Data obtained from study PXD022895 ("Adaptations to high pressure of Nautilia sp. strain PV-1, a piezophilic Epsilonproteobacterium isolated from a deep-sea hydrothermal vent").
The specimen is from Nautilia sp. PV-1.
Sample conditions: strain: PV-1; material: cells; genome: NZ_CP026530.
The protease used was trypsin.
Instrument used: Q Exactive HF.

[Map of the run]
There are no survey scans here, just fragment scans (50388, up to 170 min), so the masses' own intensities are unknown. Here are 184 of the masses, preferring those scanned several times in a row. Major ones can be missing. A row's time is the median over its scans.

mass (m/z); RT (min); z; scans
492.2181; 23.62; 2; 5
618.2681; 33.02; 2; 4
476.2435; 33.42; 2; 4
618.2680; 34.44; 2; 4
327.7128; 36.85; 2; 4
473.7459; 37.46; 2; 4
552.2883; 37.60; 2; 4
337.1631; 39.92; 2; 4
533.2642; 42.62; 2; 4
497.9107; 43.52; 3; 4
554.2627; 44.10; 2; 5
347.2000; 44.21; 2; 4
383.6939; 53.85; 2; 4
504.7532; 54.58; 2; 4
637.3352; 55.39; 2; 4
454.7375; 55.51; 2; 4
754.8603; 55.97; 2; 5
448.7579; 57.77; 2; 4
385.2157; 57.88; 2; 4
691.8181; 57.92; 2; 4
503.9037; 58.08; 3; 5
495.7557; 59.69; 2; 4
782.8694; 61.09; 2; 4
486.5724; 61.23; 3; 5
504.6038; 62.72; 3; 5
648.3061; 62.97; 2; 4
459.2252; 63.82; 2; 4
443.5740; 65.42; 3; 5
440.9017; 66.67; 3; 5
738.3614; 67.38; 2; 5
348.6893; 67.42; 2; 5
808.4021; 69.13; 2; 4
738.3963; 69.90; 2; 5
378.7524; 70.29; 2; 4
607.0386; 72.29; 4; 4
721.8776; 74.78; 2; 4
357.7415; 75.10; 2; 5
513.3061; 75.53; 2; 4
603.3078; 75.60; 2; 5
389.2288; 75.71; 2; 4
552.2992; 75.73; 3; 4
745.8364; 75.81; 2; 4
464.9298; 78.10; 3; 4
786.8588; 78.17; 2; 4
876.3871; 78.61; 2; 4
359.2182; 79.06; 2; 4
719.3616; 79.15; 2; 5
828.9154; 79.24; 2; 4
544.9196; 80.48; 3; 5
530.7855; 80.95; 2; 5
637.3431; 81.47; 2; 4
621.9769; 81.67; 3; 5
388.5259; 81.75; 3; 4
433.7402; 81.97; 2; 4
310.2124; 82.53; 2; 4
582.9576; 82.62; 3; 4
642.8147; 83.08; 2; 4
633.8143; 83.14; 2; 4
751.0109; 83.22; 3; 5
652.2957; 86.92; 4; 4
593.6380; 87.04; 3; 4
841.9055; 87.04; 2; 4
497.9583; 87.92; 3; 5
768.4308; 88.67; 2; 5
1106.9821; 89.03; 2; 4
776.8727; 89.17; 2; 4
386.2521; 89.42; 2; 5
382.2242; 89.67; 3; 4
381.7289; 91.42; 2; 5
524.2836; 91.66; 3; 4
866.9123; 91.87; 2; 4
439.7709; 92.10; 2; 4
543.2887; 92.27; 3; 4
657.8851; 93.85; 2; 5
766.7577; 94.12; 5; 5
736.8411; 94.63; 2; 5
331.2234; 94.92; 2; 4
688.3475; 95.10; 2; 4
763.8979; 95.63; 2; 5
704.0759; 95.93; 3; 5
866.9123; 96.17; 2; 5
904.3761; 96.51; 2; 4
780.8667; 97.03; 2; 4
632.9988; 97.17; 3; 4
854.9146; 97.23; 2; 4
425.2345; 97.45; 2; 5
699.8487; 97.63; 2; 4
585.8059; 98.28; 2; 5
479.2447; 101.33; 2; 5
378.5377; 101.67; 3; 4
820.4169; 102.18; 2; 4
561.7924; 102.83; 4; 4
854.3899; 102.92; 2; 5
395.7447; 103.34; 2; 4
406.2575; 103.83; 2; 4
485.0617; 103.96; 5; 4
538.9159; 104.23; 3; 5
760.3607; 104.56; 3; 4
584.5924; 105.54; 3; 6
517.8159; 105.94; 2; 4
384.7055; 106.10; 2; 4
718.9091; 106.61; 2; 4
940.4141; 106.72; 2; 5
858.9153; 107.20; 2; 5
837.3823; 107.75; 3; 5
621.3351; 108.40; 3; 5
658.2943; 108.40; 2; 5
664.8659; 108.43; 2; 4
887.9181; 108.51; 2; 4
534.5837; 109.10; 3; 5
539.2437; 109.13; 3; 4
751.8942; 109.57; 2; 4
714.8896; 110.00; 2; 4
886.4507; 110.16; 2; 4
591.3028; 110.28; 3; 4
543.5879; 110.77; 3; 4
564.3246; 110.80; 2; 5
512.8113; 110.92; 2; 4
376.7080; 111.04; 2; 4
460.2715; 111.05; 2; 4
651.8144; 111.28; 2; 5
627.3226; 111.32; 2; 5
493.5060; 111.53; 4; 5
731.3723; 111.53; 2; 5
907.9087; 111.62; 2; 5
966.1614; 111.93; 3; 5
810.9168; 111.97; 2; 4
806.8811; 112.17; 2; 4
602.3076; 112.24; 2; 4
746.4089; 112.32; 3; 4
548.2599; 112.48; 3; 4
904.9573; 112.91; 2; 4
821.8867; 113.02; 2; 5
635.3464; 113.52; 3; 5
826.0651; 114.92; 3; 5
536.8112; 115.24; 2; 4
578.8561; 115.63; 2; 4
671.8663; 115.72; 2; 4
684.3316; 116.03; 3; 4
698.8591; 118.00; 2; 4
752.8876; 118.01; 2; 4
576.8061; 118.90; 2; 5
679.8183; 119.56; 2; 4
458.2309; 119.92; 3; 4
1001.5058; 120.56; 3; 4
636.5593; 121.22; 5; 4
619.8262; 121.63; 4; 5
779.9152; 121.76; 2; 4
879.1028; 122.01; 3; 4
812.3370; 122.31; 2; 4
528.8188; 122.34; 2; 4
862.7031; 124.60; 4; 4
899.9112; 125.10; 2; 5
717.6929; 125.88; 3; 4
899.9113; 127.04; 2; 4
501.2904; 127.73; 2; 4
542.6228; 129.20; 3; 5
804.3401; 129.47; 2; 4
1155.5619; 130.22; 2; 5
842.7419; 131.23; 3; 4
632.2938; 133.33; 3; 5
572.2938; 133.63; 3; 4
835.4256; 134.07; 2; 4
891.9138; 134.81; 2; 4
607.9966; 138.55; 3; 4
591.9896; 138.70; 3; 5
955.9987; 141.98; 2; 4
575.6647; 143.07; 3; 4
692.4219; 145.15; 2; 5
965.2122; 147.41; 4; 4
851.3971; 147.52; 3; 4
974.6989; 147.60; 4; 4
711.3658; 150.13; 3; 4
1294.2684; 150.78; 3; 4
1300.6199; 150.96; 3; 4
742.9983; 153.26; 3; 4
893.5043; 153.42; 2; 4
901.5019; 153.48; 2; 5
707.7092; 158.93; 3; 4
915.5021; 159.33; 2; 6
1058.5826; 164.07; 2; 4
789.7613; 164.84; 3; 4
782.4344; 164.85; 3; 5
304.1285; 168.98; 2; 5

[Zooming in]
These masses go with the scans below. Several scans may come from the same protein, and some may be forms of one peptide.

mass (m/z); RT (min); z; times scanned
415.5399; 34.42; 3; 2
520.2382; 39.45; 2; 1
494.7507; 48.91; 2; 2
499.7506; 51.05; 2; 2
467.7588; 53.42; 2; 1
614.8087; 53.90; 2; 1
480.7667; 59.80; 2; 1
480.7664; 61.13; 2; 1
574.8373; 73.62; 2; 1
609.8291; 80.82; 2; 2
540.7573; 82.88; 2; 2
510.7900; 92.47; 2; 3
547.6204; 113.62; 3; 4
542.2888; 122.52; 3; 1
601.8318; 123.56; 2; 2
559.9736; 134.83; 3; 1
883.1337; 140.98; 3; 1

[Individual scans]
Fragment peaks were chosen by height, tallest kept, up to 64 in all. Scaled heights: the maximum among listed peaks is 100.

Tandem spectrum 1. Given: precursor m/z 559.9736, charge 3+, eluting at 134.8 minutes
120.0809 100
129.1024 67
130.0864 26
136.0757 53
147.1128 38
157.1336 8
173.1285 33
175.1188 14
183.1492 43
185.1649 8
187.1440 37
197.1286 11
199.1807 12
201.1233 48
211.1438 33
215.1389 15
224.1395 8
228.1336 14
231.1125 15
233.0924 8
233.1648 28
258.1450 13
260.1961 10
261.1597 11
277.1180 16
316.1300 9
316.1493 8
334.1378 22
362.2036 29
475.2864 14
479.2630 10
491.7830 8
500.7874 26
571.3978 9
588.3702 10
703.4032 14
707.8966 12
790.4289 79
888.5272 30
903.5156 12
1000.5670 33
Marked peaks: y1-H2O 129.1024, y1-NH3 130.0864, Y immonium 136.0757, y1 147.1128, int VAG 228.1336, b2-H2O 233.0924, y2-NH3 258.1450, int LSD 316.1493, b3-H2O 334.1378, y3 362.2036, y4 475.2864, y9-H2O^2+ 491.7830, y9^2+ 500.7874, y5 588.3702, y6 703.4032, y7 790.4289, y8 903.5156, y9 1000.5670
Possible peptides: {"YSTVAGVPLSDLLSQK": "firm, 99%"}

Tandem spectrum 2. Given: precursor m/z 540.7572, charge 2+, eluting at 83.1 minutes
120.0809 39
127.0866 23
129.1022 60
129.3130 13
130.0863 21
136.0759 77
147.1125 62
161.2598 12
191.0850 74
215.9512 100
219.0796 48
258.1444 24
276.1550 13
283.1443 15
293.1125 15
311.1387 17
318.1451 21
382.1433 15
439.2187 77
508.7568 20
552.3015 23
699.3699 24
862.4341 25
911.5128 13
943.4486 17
Marked peaks: F immonium 120.0809, y1-H2O 129.1022, y1-NH3 130.0863, Y immonium 136.0759, y1 147.1125, a2 191.0850, b2 219.0796, y2-H2O 258.1444, y2 276.1550, int YF-CO 283.1443, int YE 293.1125, int YF 311.1387, b3-CH4SO 318.1451, b3 382.1433, y3 439.2187, parent-CH4SO^2+ 508.7568, y4 552.3015, y5 699.3699, y6 862.4341
Possible peptides: {"M[Oxidation]AYFIYEK": "firm, 99%"}

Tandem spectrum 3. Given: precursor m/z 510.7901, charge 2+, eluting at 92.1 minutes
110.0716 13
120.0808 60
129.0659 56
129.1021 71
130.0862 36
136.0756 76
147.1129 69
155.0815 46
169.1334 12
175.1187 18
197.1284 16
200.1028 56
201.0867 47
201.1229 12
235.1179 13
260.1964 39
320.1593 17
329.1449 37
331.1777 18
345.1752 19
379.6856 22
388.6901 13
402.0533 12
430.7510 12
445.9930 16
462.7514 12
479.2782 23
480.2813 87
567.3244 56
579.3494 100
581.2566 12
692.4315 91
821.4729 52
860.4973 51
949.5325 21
Marked peaks: b2 129.0659, y1-H2O 129.1021, y1-NH3 130.0862, Y immonium 136.0756, y1 147.1129, b3 200.1028, int AE 201.0867, y2 260.1964, int VGY 320.1593, b4 329.1449, y4 480.2813, y5 579.3494, y6 692.4315, y7 821.4729, y9 949.5325
Possible peptides: {"AGAEIVGYLK": "firm, 99%"}

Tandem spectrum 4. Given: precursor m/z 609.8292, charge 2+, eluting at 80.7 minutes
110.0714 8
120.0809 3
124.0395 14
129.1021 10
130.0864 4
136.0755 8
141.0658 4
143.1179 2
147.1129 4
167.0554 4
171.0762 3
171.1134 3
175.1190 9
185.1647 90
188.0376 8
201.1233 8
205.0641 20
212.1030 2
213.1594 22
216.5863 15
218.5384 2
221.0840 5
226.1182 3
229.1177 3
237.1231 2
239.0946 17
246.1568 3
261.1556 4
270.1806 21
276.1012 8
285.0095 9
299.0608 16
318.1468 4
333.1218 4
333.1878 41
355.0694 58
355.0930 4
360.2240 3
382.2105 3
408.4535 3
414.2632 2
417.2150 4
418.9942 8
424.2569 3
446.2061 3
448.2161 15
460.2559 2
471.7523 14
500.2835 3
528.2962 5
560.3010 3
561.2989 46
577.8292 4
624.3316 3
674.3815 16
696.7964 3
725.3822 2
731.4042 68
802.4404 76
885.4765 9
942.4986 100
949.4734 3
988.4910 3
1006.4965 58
Marked peaks: int IG-CO 143.1179, int IG 171.1134, y1 175.1190, a2 185.1647, int LD-CO 201.1233, int GM[Oxidation] 205.0641, b2 213.1594, int LD 229.1177, y2 246.1568, b3 270.1806, int GM[Oxidation]A 276.1012, int IGM[Oxidation] 318.1468, int GM[Oxidation]AG 333.1218, y3 333.1878, b4 417.2150, b5-CH4SO 424.2569, y4 448.2161, y5 561.2989, parent-CH4SO^2+ 577.8292, y6 674.3815, y7 731.4042, y8 802.4404, y9-CH4SO 885.4765, y10-CH4SO 942.4986, y9 949.4734, y10-H2O 988.4910, y10 1006.4965
Possible peptides: {"VIGM[Oxidation]AGILDSAR": "firm, 99%"}

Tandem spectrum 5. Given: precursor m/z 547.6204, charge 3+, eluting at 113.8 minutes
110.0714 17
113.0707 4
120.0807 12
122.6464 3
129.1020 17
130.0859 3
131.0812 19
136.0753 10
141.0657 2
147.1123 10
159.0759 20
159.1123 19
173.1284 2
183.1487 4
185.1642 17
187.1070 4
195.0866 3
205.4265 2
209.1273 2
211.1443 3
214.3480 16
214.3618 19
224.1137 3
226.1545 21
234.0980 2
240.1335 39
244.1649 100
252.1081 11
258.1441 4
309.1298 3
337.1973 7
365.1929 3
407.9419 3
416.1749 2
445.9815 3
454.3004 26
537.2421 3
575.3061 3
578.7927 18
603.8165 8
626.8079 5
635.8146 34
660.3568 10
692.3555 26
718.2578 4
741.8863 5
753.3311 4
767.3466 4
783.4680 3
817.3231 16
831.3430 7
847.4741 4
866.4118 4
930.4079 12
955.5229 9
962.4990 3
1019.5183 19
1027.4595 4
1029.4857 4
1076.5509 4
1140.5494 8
Marked peaks: H immonium 110.0714, F immonium 120.0807, y1-H2O 129.1020, y1-NH3 130.0859, a2 131.0812, b2-H2O 141.0657, y1 147.1123, b2 159.0759, int SV-CO 159.1123, int PL-CO 183.1487, int SV 187.1070, int GH 195.0866, int PL 211.1443, y2-H2O 226.1545, b3-H2O 240.1335, y2 244.1649, int GGH 252.1081, b3 258.1441, int GGHG 309.1298, int IGGH 365.1929, y4 454.3004, y10^2+ 578.7927, y12-CH4SO^2+ 603.8165, y12-H2O^2+ 626.8079, y12^2+ 635.8146, y13-CH4SO^2+ 660.3568, y13^2+ 692.3555, y14^2+ 741.8863, y7 847.4741, y9-CH4SO 955.5229, y8 962.4990, y9 1019.5183
Possible peptides: {"ASVIGGHGDFM[Oxidation]VPLPK": "firm, 99%"}

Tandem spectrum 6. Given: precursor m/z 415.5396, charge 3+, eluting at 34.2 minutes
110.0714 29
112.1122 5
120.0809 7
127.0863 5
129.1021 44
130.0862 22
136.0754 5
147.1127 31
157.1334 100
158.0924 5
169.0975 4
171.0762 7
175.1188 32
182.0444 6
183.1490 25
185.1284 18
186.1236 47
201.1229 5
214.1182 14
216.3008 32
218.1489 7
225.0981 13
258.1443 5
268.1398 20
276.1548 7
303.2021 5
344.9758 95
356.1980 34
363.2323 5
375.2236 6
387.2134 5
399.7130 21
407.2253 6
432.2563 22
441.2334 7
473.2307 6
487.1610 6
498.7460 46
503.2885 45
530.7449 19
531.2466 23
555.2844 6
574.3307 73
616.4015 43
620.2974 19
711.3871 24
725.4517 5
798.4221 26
Marked peaks: H immonium 110.0714, a2 157.1334, y1-NH3 158.0924, y1 175.1188, b2 185.1284, int SH 225.0981, int SAV 258.1443, y7^2+ 356.1980, y8^2+ 399.7130, y4 432.2563, y9-CH4SO^2+ 441.2334, y9^2+ 473.2307, int DM[Oxidation]SH 487.1610, y10-CH4SO^2+ 498.7460, y5 503.2885, y10^2+ 530.7449, y10^2+ isotope 531.2466, y6 574.3307, y7 711.3871, y8 798.4221
Possible peptides: {"ALDM[Oxidation]SHAASAVR": "firm, 99%"}

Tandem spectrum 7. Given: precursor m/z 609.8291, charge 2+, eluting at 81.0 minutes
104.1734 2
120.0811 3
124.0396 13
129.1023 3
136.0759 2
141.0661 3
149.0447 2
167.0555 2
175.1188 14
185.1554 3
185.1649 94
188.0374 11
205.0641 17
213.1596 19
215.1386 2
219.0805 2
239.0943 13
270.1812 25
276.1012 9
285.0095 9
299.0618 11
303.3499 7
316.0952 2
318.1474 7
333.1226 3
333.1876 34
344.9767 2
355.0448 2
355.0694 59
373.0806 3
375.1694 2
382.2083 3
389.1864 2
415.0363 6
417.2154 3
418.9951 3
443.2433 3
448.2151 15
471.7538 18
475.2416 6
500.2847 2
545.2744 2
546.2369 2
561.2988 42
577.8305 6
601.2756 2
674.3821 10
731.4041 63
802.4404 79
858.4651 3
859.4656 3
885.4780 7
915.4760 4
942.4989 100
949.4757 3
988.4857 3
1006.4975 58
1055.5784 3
Same precursor as scan 4 and at about the same time. Recurring here: that scan's y3, y4, y5, y6, y7, y8, y9 and y10.
Marked peaks: y1 175.1188, a2 185.1649, int GM[Oxidation] 205.0641, b2 213.1596, int M[Oxidation]A 219.0805, b3 270.1812, int GM[Oxidation]A 276.1012, int IGM[Oxidation] 318.1474, int GM[Oxidation]AG 333.1226, y3 333.1876, int IGM[Oxidation]A 389.1864, b4 417.2154, y9-CH4SO^2+ 443.2433, y4 448.2151, y9^2+ 475.2416, b6 545.2744, y5 561.2988, parent-CH4SO^2+ 577.8305, y6 674.3821, y7 731.4041, y8 802.4404, y9-CH4SO 885.4780, y10-CH4SO 942.4989, y9 949.4757, y10-H2O 988.4857, y10 1006.4975, y11-CH4SO 1055.5784
Possible peptides: {"VIGM[Oxidation]AGILDSAR": "firm, 99%"}

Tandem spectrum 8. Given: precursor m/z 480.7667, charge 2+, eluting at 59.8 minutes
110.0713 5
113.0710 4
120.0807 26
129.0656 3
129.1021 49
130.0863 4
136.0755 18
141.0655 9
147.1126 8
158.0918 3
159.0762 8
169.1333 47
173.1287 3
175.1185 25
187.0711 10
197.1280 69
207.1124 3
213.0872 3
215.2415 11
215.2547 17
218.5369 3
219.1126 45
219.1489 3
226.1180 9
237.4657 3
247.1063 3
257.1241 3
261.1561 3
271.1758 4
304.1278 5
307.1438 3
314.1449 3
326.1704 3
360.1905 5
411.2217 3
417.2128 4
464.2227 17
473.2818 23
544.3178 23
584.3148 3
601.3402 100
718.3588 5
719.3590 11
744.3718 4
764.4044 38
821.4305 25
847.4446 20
Marked peaks: int GA 129.0656, Y immonium 136.0755, y1-NH3 158.0918, a2 169.1333, y1 175.1185, b2 197.1280, int AGQ 257.1241, y2-NH3 271.1758, int GAGQ 314.1449, b3 360.1905, b4 417.2128, y4 473.2818, y5 544.3178, y6-NH3 584.3148, y6 601.3402, y7 764.4044, y8 821.4305
Possible peptides: {"[Delta:H(2)C(2)]-LGYGAGQIR": "good, 85%"}

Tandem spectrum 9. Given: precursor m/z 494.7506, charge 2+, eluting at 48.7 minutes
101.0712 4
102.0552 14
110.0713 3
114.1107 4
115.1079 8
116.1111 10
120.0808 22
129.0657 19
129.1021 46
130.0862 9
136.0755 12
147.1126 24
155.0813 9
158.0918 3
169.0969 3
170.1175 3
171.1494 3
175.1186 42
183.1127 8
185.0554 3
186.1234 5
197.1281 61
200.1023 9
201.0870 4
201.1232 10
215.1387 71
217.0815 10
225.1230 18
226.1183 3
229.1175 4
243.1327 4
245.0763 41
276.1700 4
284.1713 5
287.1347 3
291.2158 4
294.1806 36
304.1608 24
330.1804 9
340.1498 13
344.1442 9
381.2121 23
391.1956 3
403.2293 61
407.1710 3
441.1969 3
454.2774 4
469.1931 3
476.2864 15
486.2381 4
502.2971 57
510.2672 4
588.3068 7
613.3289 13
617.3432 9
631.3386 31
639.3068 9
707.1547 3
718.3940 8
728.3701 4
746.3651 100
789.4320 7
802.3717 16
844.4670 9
Marked peaks: a1 102.0552, y1-NH3 158.0918, y1 175.1186, int ID-CO 201.1232, a2 215.1387, int DE-CO 217.0815, b2-H2O 225.1230, int ID 229.1175, b2 243.1327, int DE 245.0763, y2-NH3 287.1347, y2 304.1608, b3-H2O 340.1498, int DEV 344.1442, y3 403.2293, b4-H2O 469.1931, parent-NH3^2+ 486.2381, y4 502.2971, y5-H2O 613.3289, y5 631.3386, y6 746.3651
Possible peptides: {"EIDEVVER": "firm, 98%"}

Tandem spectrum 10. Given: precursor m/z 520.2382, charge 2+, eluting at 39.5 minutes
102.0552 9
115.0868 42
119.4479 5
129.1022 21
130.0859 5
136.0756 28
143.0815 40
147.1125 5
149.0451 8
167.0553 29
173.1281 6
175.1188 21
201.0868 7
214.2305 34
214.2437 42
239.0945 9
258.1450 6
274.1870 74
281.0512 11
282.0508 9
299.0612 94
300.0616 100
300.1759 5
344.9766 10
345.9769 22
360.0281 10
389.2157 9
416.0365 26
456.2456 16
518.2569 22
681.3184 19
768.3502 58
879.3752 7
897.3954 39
Marked peaks: E immonium 102.0552, a2 115.0868, Y immonium 136.0756, b2 143.0815, y1 175.1188, int AE 201.0868, y2 274.1870, y3 389.2157, y4 518.2569, y5 681.3184, y6 768.3502, y7-H2O 879.3752, y7 897.3954
Possible peptides: {"AAESYEDVR": "firm, 99%"}

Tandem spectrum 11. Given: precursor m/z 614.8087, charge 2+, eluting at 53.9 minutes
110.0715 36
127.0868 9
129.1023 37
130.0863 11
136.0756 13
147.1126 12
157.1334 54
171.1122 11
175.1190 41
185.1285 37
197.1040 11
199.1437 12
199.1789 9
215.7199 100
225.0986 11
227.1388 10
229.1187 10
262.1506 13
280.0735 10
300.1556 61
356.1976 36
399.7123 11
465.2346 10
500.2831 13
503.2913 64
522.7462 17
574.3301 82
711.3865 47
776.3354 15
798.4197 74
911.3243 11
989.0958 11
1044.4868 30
Compared with scan 6, this peptide measures about 15.99 Da lighter. Recurring here: scan 6's b2, y1, y5, y6, y7, y7^2+, y8 and y8^2+. Moved by the same mass, divided by the ion's charge: scan 6's y9^2+ to 465.2346, y10^2+ to 522.7462.
Marked peaks: H immonium 110.0715, a2 157.1334, int AV 171.1122, y1 175.1190, b2 185.1285, int SH-CO 197.1040, int SH 225.0986, int LD 229.1187, b3 300.1556, y7^2+ 356.1976, y8^2+ 399.7123, y9^2+ 465.2346, y5 503.2913, y10^2+ 522.7462, y6 574.3301, y7 711.3865, y8 798.4197, y10 1044.4868
Possible peptides: {"ALDMSHAASAVR": "firm, 99%"}

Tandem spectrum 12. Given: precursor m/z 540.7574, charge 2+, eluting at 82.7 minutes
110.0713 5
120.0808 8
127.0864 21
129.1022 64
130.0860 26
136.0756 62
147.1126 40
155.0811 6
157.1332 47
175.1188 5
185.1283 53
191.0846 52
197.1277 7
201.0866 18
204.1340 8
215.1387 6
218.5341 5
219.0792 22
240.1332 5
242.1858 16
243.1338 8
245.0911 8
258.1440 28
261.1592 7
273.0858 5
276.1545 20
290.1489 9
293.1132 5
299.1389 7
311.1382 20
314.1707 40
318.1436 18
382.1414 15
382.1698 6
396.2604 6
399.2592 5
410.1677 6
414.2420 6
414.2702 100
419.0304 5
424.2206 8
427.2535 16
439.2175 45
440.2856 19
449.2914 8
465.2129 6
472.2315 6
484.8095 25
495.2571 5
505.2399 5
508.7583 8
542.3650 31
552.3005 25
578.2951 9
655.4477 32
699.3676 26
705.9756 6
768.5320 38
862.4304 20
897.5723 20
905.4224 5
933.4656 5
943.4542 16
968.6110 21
Same precursor as scan 2 and at about the same time. The peaks in common include scan 2's b2, b3, y1, y2, y3, y4, y5 and y6.
Marked peaks: F immonium 120.0808, y1-H2O 129.1022, y1-NH3 130.0860, Y immonium 136.0756, y1 147.1126, b2-CH4SO 155.0811, a2 191.0846, b2 219.0792, y2-H2O 258.1440, y2 276.1545, b3-CH4SO 318.1436, b3 382.1414, int YFI 424.2206, y3 439.2175, b4-CH4SO 465.2129, int AYFI 495.2571, parent-CH4SO^2+ 508.7583, y4 552.3005, b5-CH4SO 578.2951, y5 699.3676, y6 862.4304, y7 933.4656
Possible peptides: {"M[Oxidation]AYFIYEK": "firm, 99%"}

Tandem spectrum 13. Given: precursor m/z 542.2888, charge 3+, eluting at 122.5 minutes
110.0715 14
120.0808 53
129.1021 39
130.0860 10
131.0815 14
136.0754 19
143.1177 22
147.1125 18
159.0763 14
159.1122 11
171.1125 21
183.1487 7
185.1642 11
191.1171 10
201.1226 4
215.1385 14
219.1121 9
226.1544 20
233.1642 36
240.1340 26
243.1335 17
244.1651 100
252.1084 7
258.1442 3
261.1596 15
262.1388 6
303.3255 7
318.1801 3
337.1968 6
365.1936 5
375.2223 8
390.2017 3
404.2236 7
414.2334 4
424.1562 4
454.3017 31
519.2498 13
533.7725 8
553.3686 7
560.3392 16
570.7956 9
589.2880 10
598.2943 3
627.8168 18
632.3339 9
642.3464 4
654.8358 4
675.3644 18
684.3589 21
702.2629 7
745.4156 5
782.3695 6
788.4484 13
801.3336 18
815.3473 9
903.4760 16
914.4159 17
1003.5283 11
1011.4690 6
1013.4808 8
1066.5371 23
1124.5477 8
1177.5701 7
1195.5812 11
Compared with scan 5, this peptide measures about 15.99 Da lighter. Shared peaks include scan 5's b2, b3, y1, y2 and y4. Shifted by that mass, divided by the ion's charge: scan 5's y9 to 1003.5283, y10^2+ to 570.7956, y12^2+ to 627.8168, y13^2+ to 684.3589.
Marked peaks: H immonium 110.0715, F immonium 120.0808, y1-H2O 129.1021, y1-NH3 130.0860, a2 131.0815, int IG-CO 143.1177, y1 147.1125, b2 159.0763, int IG 171.1125, y2-H2O 226.1544, b3-H2O 240.1340, y2 244.1651, int GGH 252.1084, b3 258.1442, int IGGH 365.1936, y4 454.3017, y5 553.3686, y10^2+ 570.7956, y12^2+ 627.8168, y13^2+ 684.3589, y9 1003.5283
Possible peptides: {"ASVIGGHGDFMVPLPK": "firm, 99%"}

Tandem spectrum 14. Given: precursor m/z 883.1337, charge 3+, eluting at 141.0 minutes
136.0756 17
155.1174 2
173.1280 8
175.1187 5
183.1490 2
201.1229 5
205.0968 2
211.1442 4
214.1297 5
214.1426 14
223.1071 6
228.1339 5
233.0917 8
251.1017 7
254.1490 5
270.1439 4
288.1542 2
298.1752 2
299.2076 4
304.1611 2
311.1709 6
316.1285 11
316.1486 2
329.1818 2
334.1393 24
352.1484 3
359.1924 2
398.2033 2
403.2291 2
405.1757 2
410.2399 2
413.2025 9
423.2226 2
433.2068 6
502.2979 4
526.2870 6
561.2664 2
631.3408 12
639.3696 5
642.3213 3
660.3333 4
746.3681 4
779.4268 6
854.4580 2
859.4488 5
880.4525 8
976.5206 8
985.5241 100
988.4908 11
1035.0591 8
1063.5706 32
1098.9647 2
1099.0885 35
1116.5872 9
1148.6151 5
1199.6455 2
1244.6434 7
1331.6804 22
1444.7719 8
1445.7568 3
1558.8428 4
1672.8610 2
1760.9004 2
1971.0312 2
Compared with scan 1, this peptide measures about 969.48 Da heavier. Moved by the same mass, divided by the ion's charge: that scan's y1 to 1116.5872 (y9 here), y3 to 1331.6804 (y11 here), y4 to 1444.7719 (y12 here), y6 to 1672.8610 (y14 here), y9^2+ to 985.5241 (y17^2+ here).
Marked peaks: Y immonium 136.0756, int TV-CO 173.1280, y1 175.1187, int PL-CO 183.1490, int TV 201.1229, int PL 211.1442, a2 223.1071, int VAG 228.1339, b2-H2O 233.0917, b2 251.1017, int GVP 254.1490, int STV-H2O 270.1439, int STV 288.1542, int PLS 298.1752, y2 304.1611, int LSQ-H2O 311.1709, int LSD 316.1486, int LSQ 329.1818, b3-H2O 334.1393, b3 352.1484, int STVA 359.1924, y3 403.2291, int PLSD 413.2025, b4-H2O 433.2068, y4 502.2979, int PLSDL 526.2870, b6-H2O 561.2664, y5 631.3408, int PLSDLL 639.3696, b7-H2O 660.3333, y6 746.3681, y13^2+ 779.4268, y7 859.4488, y15^2+ 880.4525, y17-H2O^2+ 976.5206, y17^2+ 985.5241, y8 988.4908, y18^2+ 1035.0591, y19^2+ 1063.5706, y20^2+ 1099.0885, y9 1116.5872, y21^2+ 1148.6151, y10 1244.6434, y11 1331.6804, y12 1444.7719, y14 1672.8610
Possible peptides: {"YSTVAGVPLSDLLSQKEIDEVVER": "firm, 99%"}

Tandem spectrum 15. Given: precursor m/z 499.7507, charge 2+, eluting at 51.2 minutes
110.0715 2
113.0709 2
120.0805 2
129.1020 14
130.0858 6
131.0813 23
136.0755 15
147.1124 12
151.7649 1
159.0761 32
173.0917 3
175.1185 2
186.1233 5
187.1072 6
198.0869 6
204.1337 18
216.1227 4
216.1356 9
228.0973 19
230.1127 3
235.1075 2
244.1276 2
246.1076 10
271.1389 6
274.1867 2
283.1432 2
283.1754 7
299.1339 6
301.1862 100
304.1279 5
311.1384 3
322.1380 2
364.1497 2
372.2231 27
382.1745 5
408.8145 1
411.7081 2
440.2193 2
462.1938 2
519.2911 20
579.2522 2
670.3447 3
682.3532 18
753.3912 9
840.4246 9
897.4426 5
Marked peaks: F immonium 120.0805, y1-H2O 129.1020, y1-NH3 130.0858, a2 131.0813, Y immonium 136.0755, y1 147.1124, b2 159.0761, y2-H2O 186.1233, y2-NH3 187.1072, y2 204.1337, b3-H2O 228.0973, int AY 235.1075, b3 246.1076, int YF-CO 283.1432, y3-H2O 283.1754, b4-H2O 299.1339, y3 301.1862, int SAY-H2O 304.1279, int YF 311.1384, int SAY 322.1380, y4 372.2231, int AYF 382.1745, y8-H2O^2+ 411.7081, y9-H2O^2+ 440.2193, b5-H2O 462.1938, y5 519.2911, y6 682.3532, y7 753.3912, y8 840.4246, y9 897.4426
Possible peptides: {"TGSAYFAPGK": "firm, 99%"}

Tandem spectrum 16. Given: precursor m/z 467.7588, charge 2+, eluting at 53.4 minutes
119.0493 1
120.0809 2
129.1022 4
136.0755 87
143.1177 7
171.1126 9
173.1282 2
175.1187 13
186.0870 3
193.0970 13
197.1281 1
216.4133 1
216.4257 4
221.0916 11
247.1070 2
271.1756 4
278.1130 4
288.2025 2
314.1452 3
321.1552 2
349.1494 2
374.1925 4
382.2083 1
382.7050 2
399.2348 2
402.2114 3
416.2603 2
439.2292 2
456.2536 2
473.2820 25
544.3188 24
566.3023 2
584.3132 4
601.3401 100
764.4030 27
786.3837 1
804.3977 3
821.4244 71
Relative to scan 8, the neutral mass is about 26.02 Da lighter. Shared peaks include that scan's y1, y4, y5, y6, y7 and y8. Moved by the same mass: scan 8's b2 to 171.1126.
Marked peaks: Y immonium 136.0755, a2 143.1177, b2 171.1126, y1 175.1187, int GQ 186.0870, int GY-CO 193.0970, int GY 221.0916, y2-NH3 271.1756, int GYG 278.1130, y2 288.2025, int GAGQ 314.1452, int GYGA 349.1494, y7-NH3^2+ 374.1925, y7^2+ 382.7050, y3-NH3 399.2348, y3 416.2603, y4-NH3 456.2536, y4 473.2820, y5 544.3188, y6-NH3 584.3132, y6 601.3401, y7 764.4030, y8-NH3 804.3977, y8 821.4244
Possible peptides: {"LGYGAGQIR": "firm, 99%"}

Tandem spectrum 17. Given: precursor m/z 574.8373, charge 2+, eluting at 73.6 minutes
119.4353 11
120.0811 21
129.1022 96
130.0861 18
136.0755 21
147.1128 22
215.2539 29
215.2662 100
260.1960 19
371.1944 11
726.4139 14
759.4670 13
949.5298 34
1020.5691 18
Against scan 3, this peptide measures about 128.09 Da heavier. Recurring here: that scan's y1, y2 and y9.
Marked peaks: y1-H2O 129.1022, y1-NH3 130.0861, Y immonium 136.0755, y1 147.1128, y2 260.1960, int GAEI 371.1944, b8 726.4139, y9 949.5298, y10 1020.5691
Possible peptides: {"KAGAEIVGYLK": "firm, 99%"}

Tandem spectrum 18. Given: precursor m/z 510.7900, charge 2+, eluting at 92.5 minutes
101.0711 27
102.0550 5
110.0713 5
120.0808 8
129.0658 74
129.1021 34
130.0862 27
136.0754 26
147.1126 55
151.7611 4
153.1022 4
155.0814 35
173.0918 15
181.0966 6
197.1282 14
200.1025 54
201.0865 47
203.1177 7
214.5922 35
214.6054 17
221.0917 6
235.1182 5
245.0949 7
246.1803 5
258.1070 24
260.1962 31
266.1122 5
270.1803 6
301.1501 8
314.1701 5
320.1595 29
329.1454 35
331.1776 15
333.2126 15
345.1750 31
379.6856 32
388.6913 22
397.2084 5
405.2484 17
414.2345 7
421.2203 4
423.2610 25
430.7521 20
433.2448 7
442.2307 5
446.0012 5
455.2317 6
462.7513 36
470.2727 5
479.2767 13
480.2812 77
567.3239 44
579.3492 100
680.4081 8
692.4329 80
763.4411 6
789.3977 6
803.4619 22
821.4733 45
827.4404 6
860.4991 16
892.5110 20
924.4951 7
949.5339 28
Same precursor as scan 3 and at about the same time. Recurring here: that scan's b4, y1, y2, y4, y5, y6, y7 and y9.
Marked peaks: a2 101.0711, E immonium 102.0550, b2 129.0658, y1-H2O 129.1021, y1-NH3 130.0862, Y immonium 136.0754, y1 147.1126, int AE-CO 173.0918, b3 200.1025, int AE 201.0865, int GY 221.0917, int GAE 258.1070, y2 260.1962, int IVG 270.1803, a4 301.1501, int AEI 314.1701, int VGY 320.1595, b4 329.1454, y3-H2O 405.2484, a5 414.2345, y3 423.2610, int IVGY 433.2448, b5 442.2307, y4 480.2812, y5 579.3492, y6 692.4329, y7-H2O 803.4619, y7 821.4733, y8 892.5110, y9 949.5339
Possible peptides: {"AGAEIVGYLK": "firm, 99%"}

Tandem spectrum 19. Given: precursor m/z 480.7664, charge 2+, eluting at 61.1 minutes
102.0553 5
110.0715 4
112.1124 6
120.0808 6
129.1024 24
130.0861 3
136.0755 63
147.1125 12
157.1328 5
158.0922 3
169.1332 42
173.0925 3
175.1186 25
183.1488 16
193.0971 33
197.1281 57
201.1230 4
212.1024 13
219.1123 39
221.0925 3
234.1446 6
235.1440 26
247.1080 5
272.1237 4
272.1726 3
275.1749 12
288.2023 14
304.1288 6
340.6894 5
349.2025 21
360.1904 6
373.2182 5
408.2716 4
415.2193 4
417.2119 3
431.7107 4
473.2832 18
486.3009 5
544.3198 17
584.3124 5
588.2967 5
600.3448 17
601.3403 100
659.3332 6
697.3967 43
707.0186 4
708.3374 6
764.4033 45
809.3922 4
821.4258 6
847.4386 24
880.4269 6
The same precursor as scan 8. Shared peaks include scan 8's b3, b4, y1, y4, y5, y6, y7 and y8.
Marked peaks: a1 112.1124, Y immonium 136.0755, y1-NH3 158.0922, a2 169.1332, y1 175.1186, int GY-CO 193.0971, b2 197.1281, int GY 221.0925, y2 288.2023, b3 360.1904, b4 417.2119, y4 473.2832, y5 544.3198, y6-NH3 584.3124, y6 601.3403, y7 764.4033, y8 821.4258
Possible peptides: {"[Delta:H(2)C(2)]-LGYGAGQIR": "good, 85%"}

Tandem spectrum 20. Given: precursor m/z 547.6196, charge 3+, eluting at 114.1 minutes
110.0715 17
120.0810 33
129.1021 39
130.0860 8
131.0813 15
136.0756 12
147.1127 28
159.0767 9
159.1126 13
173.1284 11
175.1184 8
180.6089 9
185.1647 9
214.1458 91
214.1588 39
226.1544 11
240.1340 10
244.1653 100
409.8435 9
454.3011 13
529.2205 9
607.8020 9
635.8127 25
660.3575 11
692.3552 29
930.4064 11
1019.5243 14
Same precursor as scan 5 and at about the same time. The peaks in common include scan 5's b2, y1, y2, y4, y9, y12^2+ and y13^2+.
Marked peaks: H immonium 110.0715, F immonium 120.0810, y1-H2O 129.1021, y1-NH3 130.0860, a2 131.0813, y1 147.1127, b2 159.0767, y2-H2O 226.1544, b3-H2O 240.1340, y2 244.1653, y4 454.3011, y12^2+ 635.8127, y13-CH4SO^2+ 660.3575, y13^2+ 692.3552, y9 1019.5243
Possible peptides: {"ASVIGGHGDFM[Oxidation]VPLPK": "good, 90%"}

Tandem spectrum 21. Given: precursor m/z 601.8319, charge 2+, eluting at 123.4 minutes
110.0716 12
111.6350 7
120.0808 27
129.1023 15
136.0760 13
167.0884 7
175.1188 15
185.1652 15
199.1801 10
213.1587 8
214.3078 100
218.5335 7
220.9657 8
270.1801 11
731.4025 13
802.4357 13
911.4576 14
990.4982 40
Relative to scan 7, the neutral mass is about 15.99 Da lighter. The peaks in common include that scan's b2, b3, y1, y7 and y8. Shifted by that mass: that scan's y10 to 990.4982.
Marked peaks: y1 175.1188, a2 185.1652, b2 213.1587, b3 270.1801, y7 731.4025, y8 802.4357, y10 990.4982
Possible peptides: {"VIGMAGILDSAR": "good, 90%"}

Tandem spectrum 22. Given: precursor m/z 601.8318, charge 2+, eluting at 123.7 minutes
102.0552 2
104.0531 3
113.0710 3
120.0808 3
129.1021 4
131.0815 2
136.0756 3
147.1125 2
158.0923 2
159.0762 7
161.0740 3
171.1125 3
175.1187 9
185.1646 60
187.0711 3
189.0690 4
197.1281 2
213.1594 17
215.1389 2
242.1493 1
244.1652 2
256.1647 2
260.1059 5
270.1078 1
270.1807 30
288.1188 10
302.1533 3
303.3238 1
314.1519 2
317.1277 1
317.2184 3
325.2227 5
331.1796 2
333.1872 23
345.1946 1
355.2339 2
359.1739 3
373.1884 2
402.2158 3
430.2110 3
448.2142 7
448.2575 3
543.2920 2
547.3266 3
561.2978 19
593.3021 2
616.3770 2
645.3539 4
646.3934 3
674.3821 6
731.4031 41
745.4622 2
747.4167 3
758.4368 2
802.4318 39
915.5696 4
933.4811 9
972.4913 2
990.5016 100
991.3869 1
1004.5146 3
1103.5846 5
Same precursor as scan 21 and at about the same time. Shared peaks include that scan's b2, b3, y1, y7 and y10.
Marked peaks: M immonium 104.0531, int SA-CO 131.0815, y1-NH3 158.0923, int SA 159.0762, int GM-CO 161.0740, int IG 171.1125, y1 175.1187, a2 185.1646, int GM 189.0690, b2 213.1594, int AGI 242.1493, int GMA 260.1059, b3 270.1807, int IGM 302.1533, int GMAG 317.1277, y3 333.1872, int AGIL 355.2339, int IGMA 373.1884, y4 448.2142, y5-H2O 543.2920, y5 561.2978, y6 674.3821, y7 731.4031, y9 933.4811, y10-H2O 972.4913, y10 990.5016, y11 1103.5846
Possible peptides: {"VIGMAGILDSAR": "firm, 99%"}

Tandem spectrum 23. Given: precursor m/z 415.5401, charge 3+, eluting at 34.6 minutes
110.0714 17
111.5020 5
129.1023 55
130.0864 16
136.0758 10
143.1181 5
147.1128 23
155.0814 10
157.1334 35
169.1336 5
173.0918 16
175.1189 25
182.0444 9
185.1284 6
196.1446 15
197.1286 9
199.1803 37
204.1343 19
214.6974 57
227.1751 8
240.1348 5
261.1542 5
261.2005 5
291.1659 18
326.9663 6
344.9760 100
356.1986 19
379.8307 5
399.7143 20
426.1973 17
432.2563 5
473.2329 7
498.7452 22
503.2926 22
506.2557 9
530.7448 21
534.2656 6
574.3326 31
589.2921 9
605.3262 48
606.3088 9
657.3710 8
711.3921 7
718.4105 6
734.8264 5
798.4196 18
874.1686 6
Same precursor as scan 6 and at about the same time. Shared peaks include scan 6's y5, y6, y7, y7^2+, y8, y8^2+, y9^2+ and y10^2+.
Marked peaks: H immonium 110.0714, a2 157.1334, y1 175.1189, b2 185.1284, y7^2+ 356.1986, y8^2+ 399.7143, y4 432.2563, y9^2+ 473.2329, y10-CH4SO^2+ 498.7452, y5 503.2926, y10^2+ 530.7448, y6 574.3326, y7 711.3921, y8 798.4196
Possible peptides: {"ALDM[Oxidation]SHAASAVR": "firm, 99%"}

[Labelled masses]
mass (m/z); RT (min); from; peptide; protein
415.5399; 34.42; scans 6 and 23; ALDM[Oxidation]SHAASAVR; mdh
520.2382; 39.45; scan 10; AAESYEDVR; mdh
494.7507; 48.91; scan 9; EIDEVVER; mdh
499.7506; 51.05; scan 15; TGSAYFAPGK; mdh
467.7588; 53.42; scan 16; LGYGAGQIR; mdh
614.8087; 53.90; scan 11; ALDMSHAASAVR; mdh
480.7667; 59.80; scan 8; [Delta:H(2)C(2)]-LGYGAGQIR; mdh
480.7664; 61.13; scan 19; [Delta:H(2)C(2)]-LGYGAGQIR; mdh
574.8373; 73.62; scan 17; KAGAEIVGYLK; mdh
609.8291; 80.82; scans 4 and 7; VIGM[Oxidation]AGILDSAR; mdh
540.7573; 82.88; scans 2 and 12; M[Oxidation]AYFIYEK; mdh
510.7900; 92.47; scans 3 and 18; AGAEIVGYLK; mdh
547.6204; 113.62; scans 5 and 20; ASVIGGHGDFM[Oxidation]VPLPK; mdh
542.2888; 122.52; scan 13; ASVIGGHGDFMVPLPK; mdh
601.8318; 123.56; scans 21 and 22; VIGMAGILDSAR; mdh
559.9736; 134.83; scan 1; YSTVAGVPLSDLLSQK; mdh
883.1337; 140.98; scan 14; YSTVAGVPLSDLLSQKEIDEVVER; mdh

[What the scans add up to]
- Scans 1, 2, 3, 4, 5, 6, 7, 8, 9, 10, 11, 12, 13, 14, 15, 16, 17, 18, 19, 20, 21, 22 and 23: 12 peptides of Malate dehydrogenase (mdh, B9L5I9, Nautilia profundicola). These scans cover residues 44-55, 62-70, 141-209 and 212-232 of its 316 residues.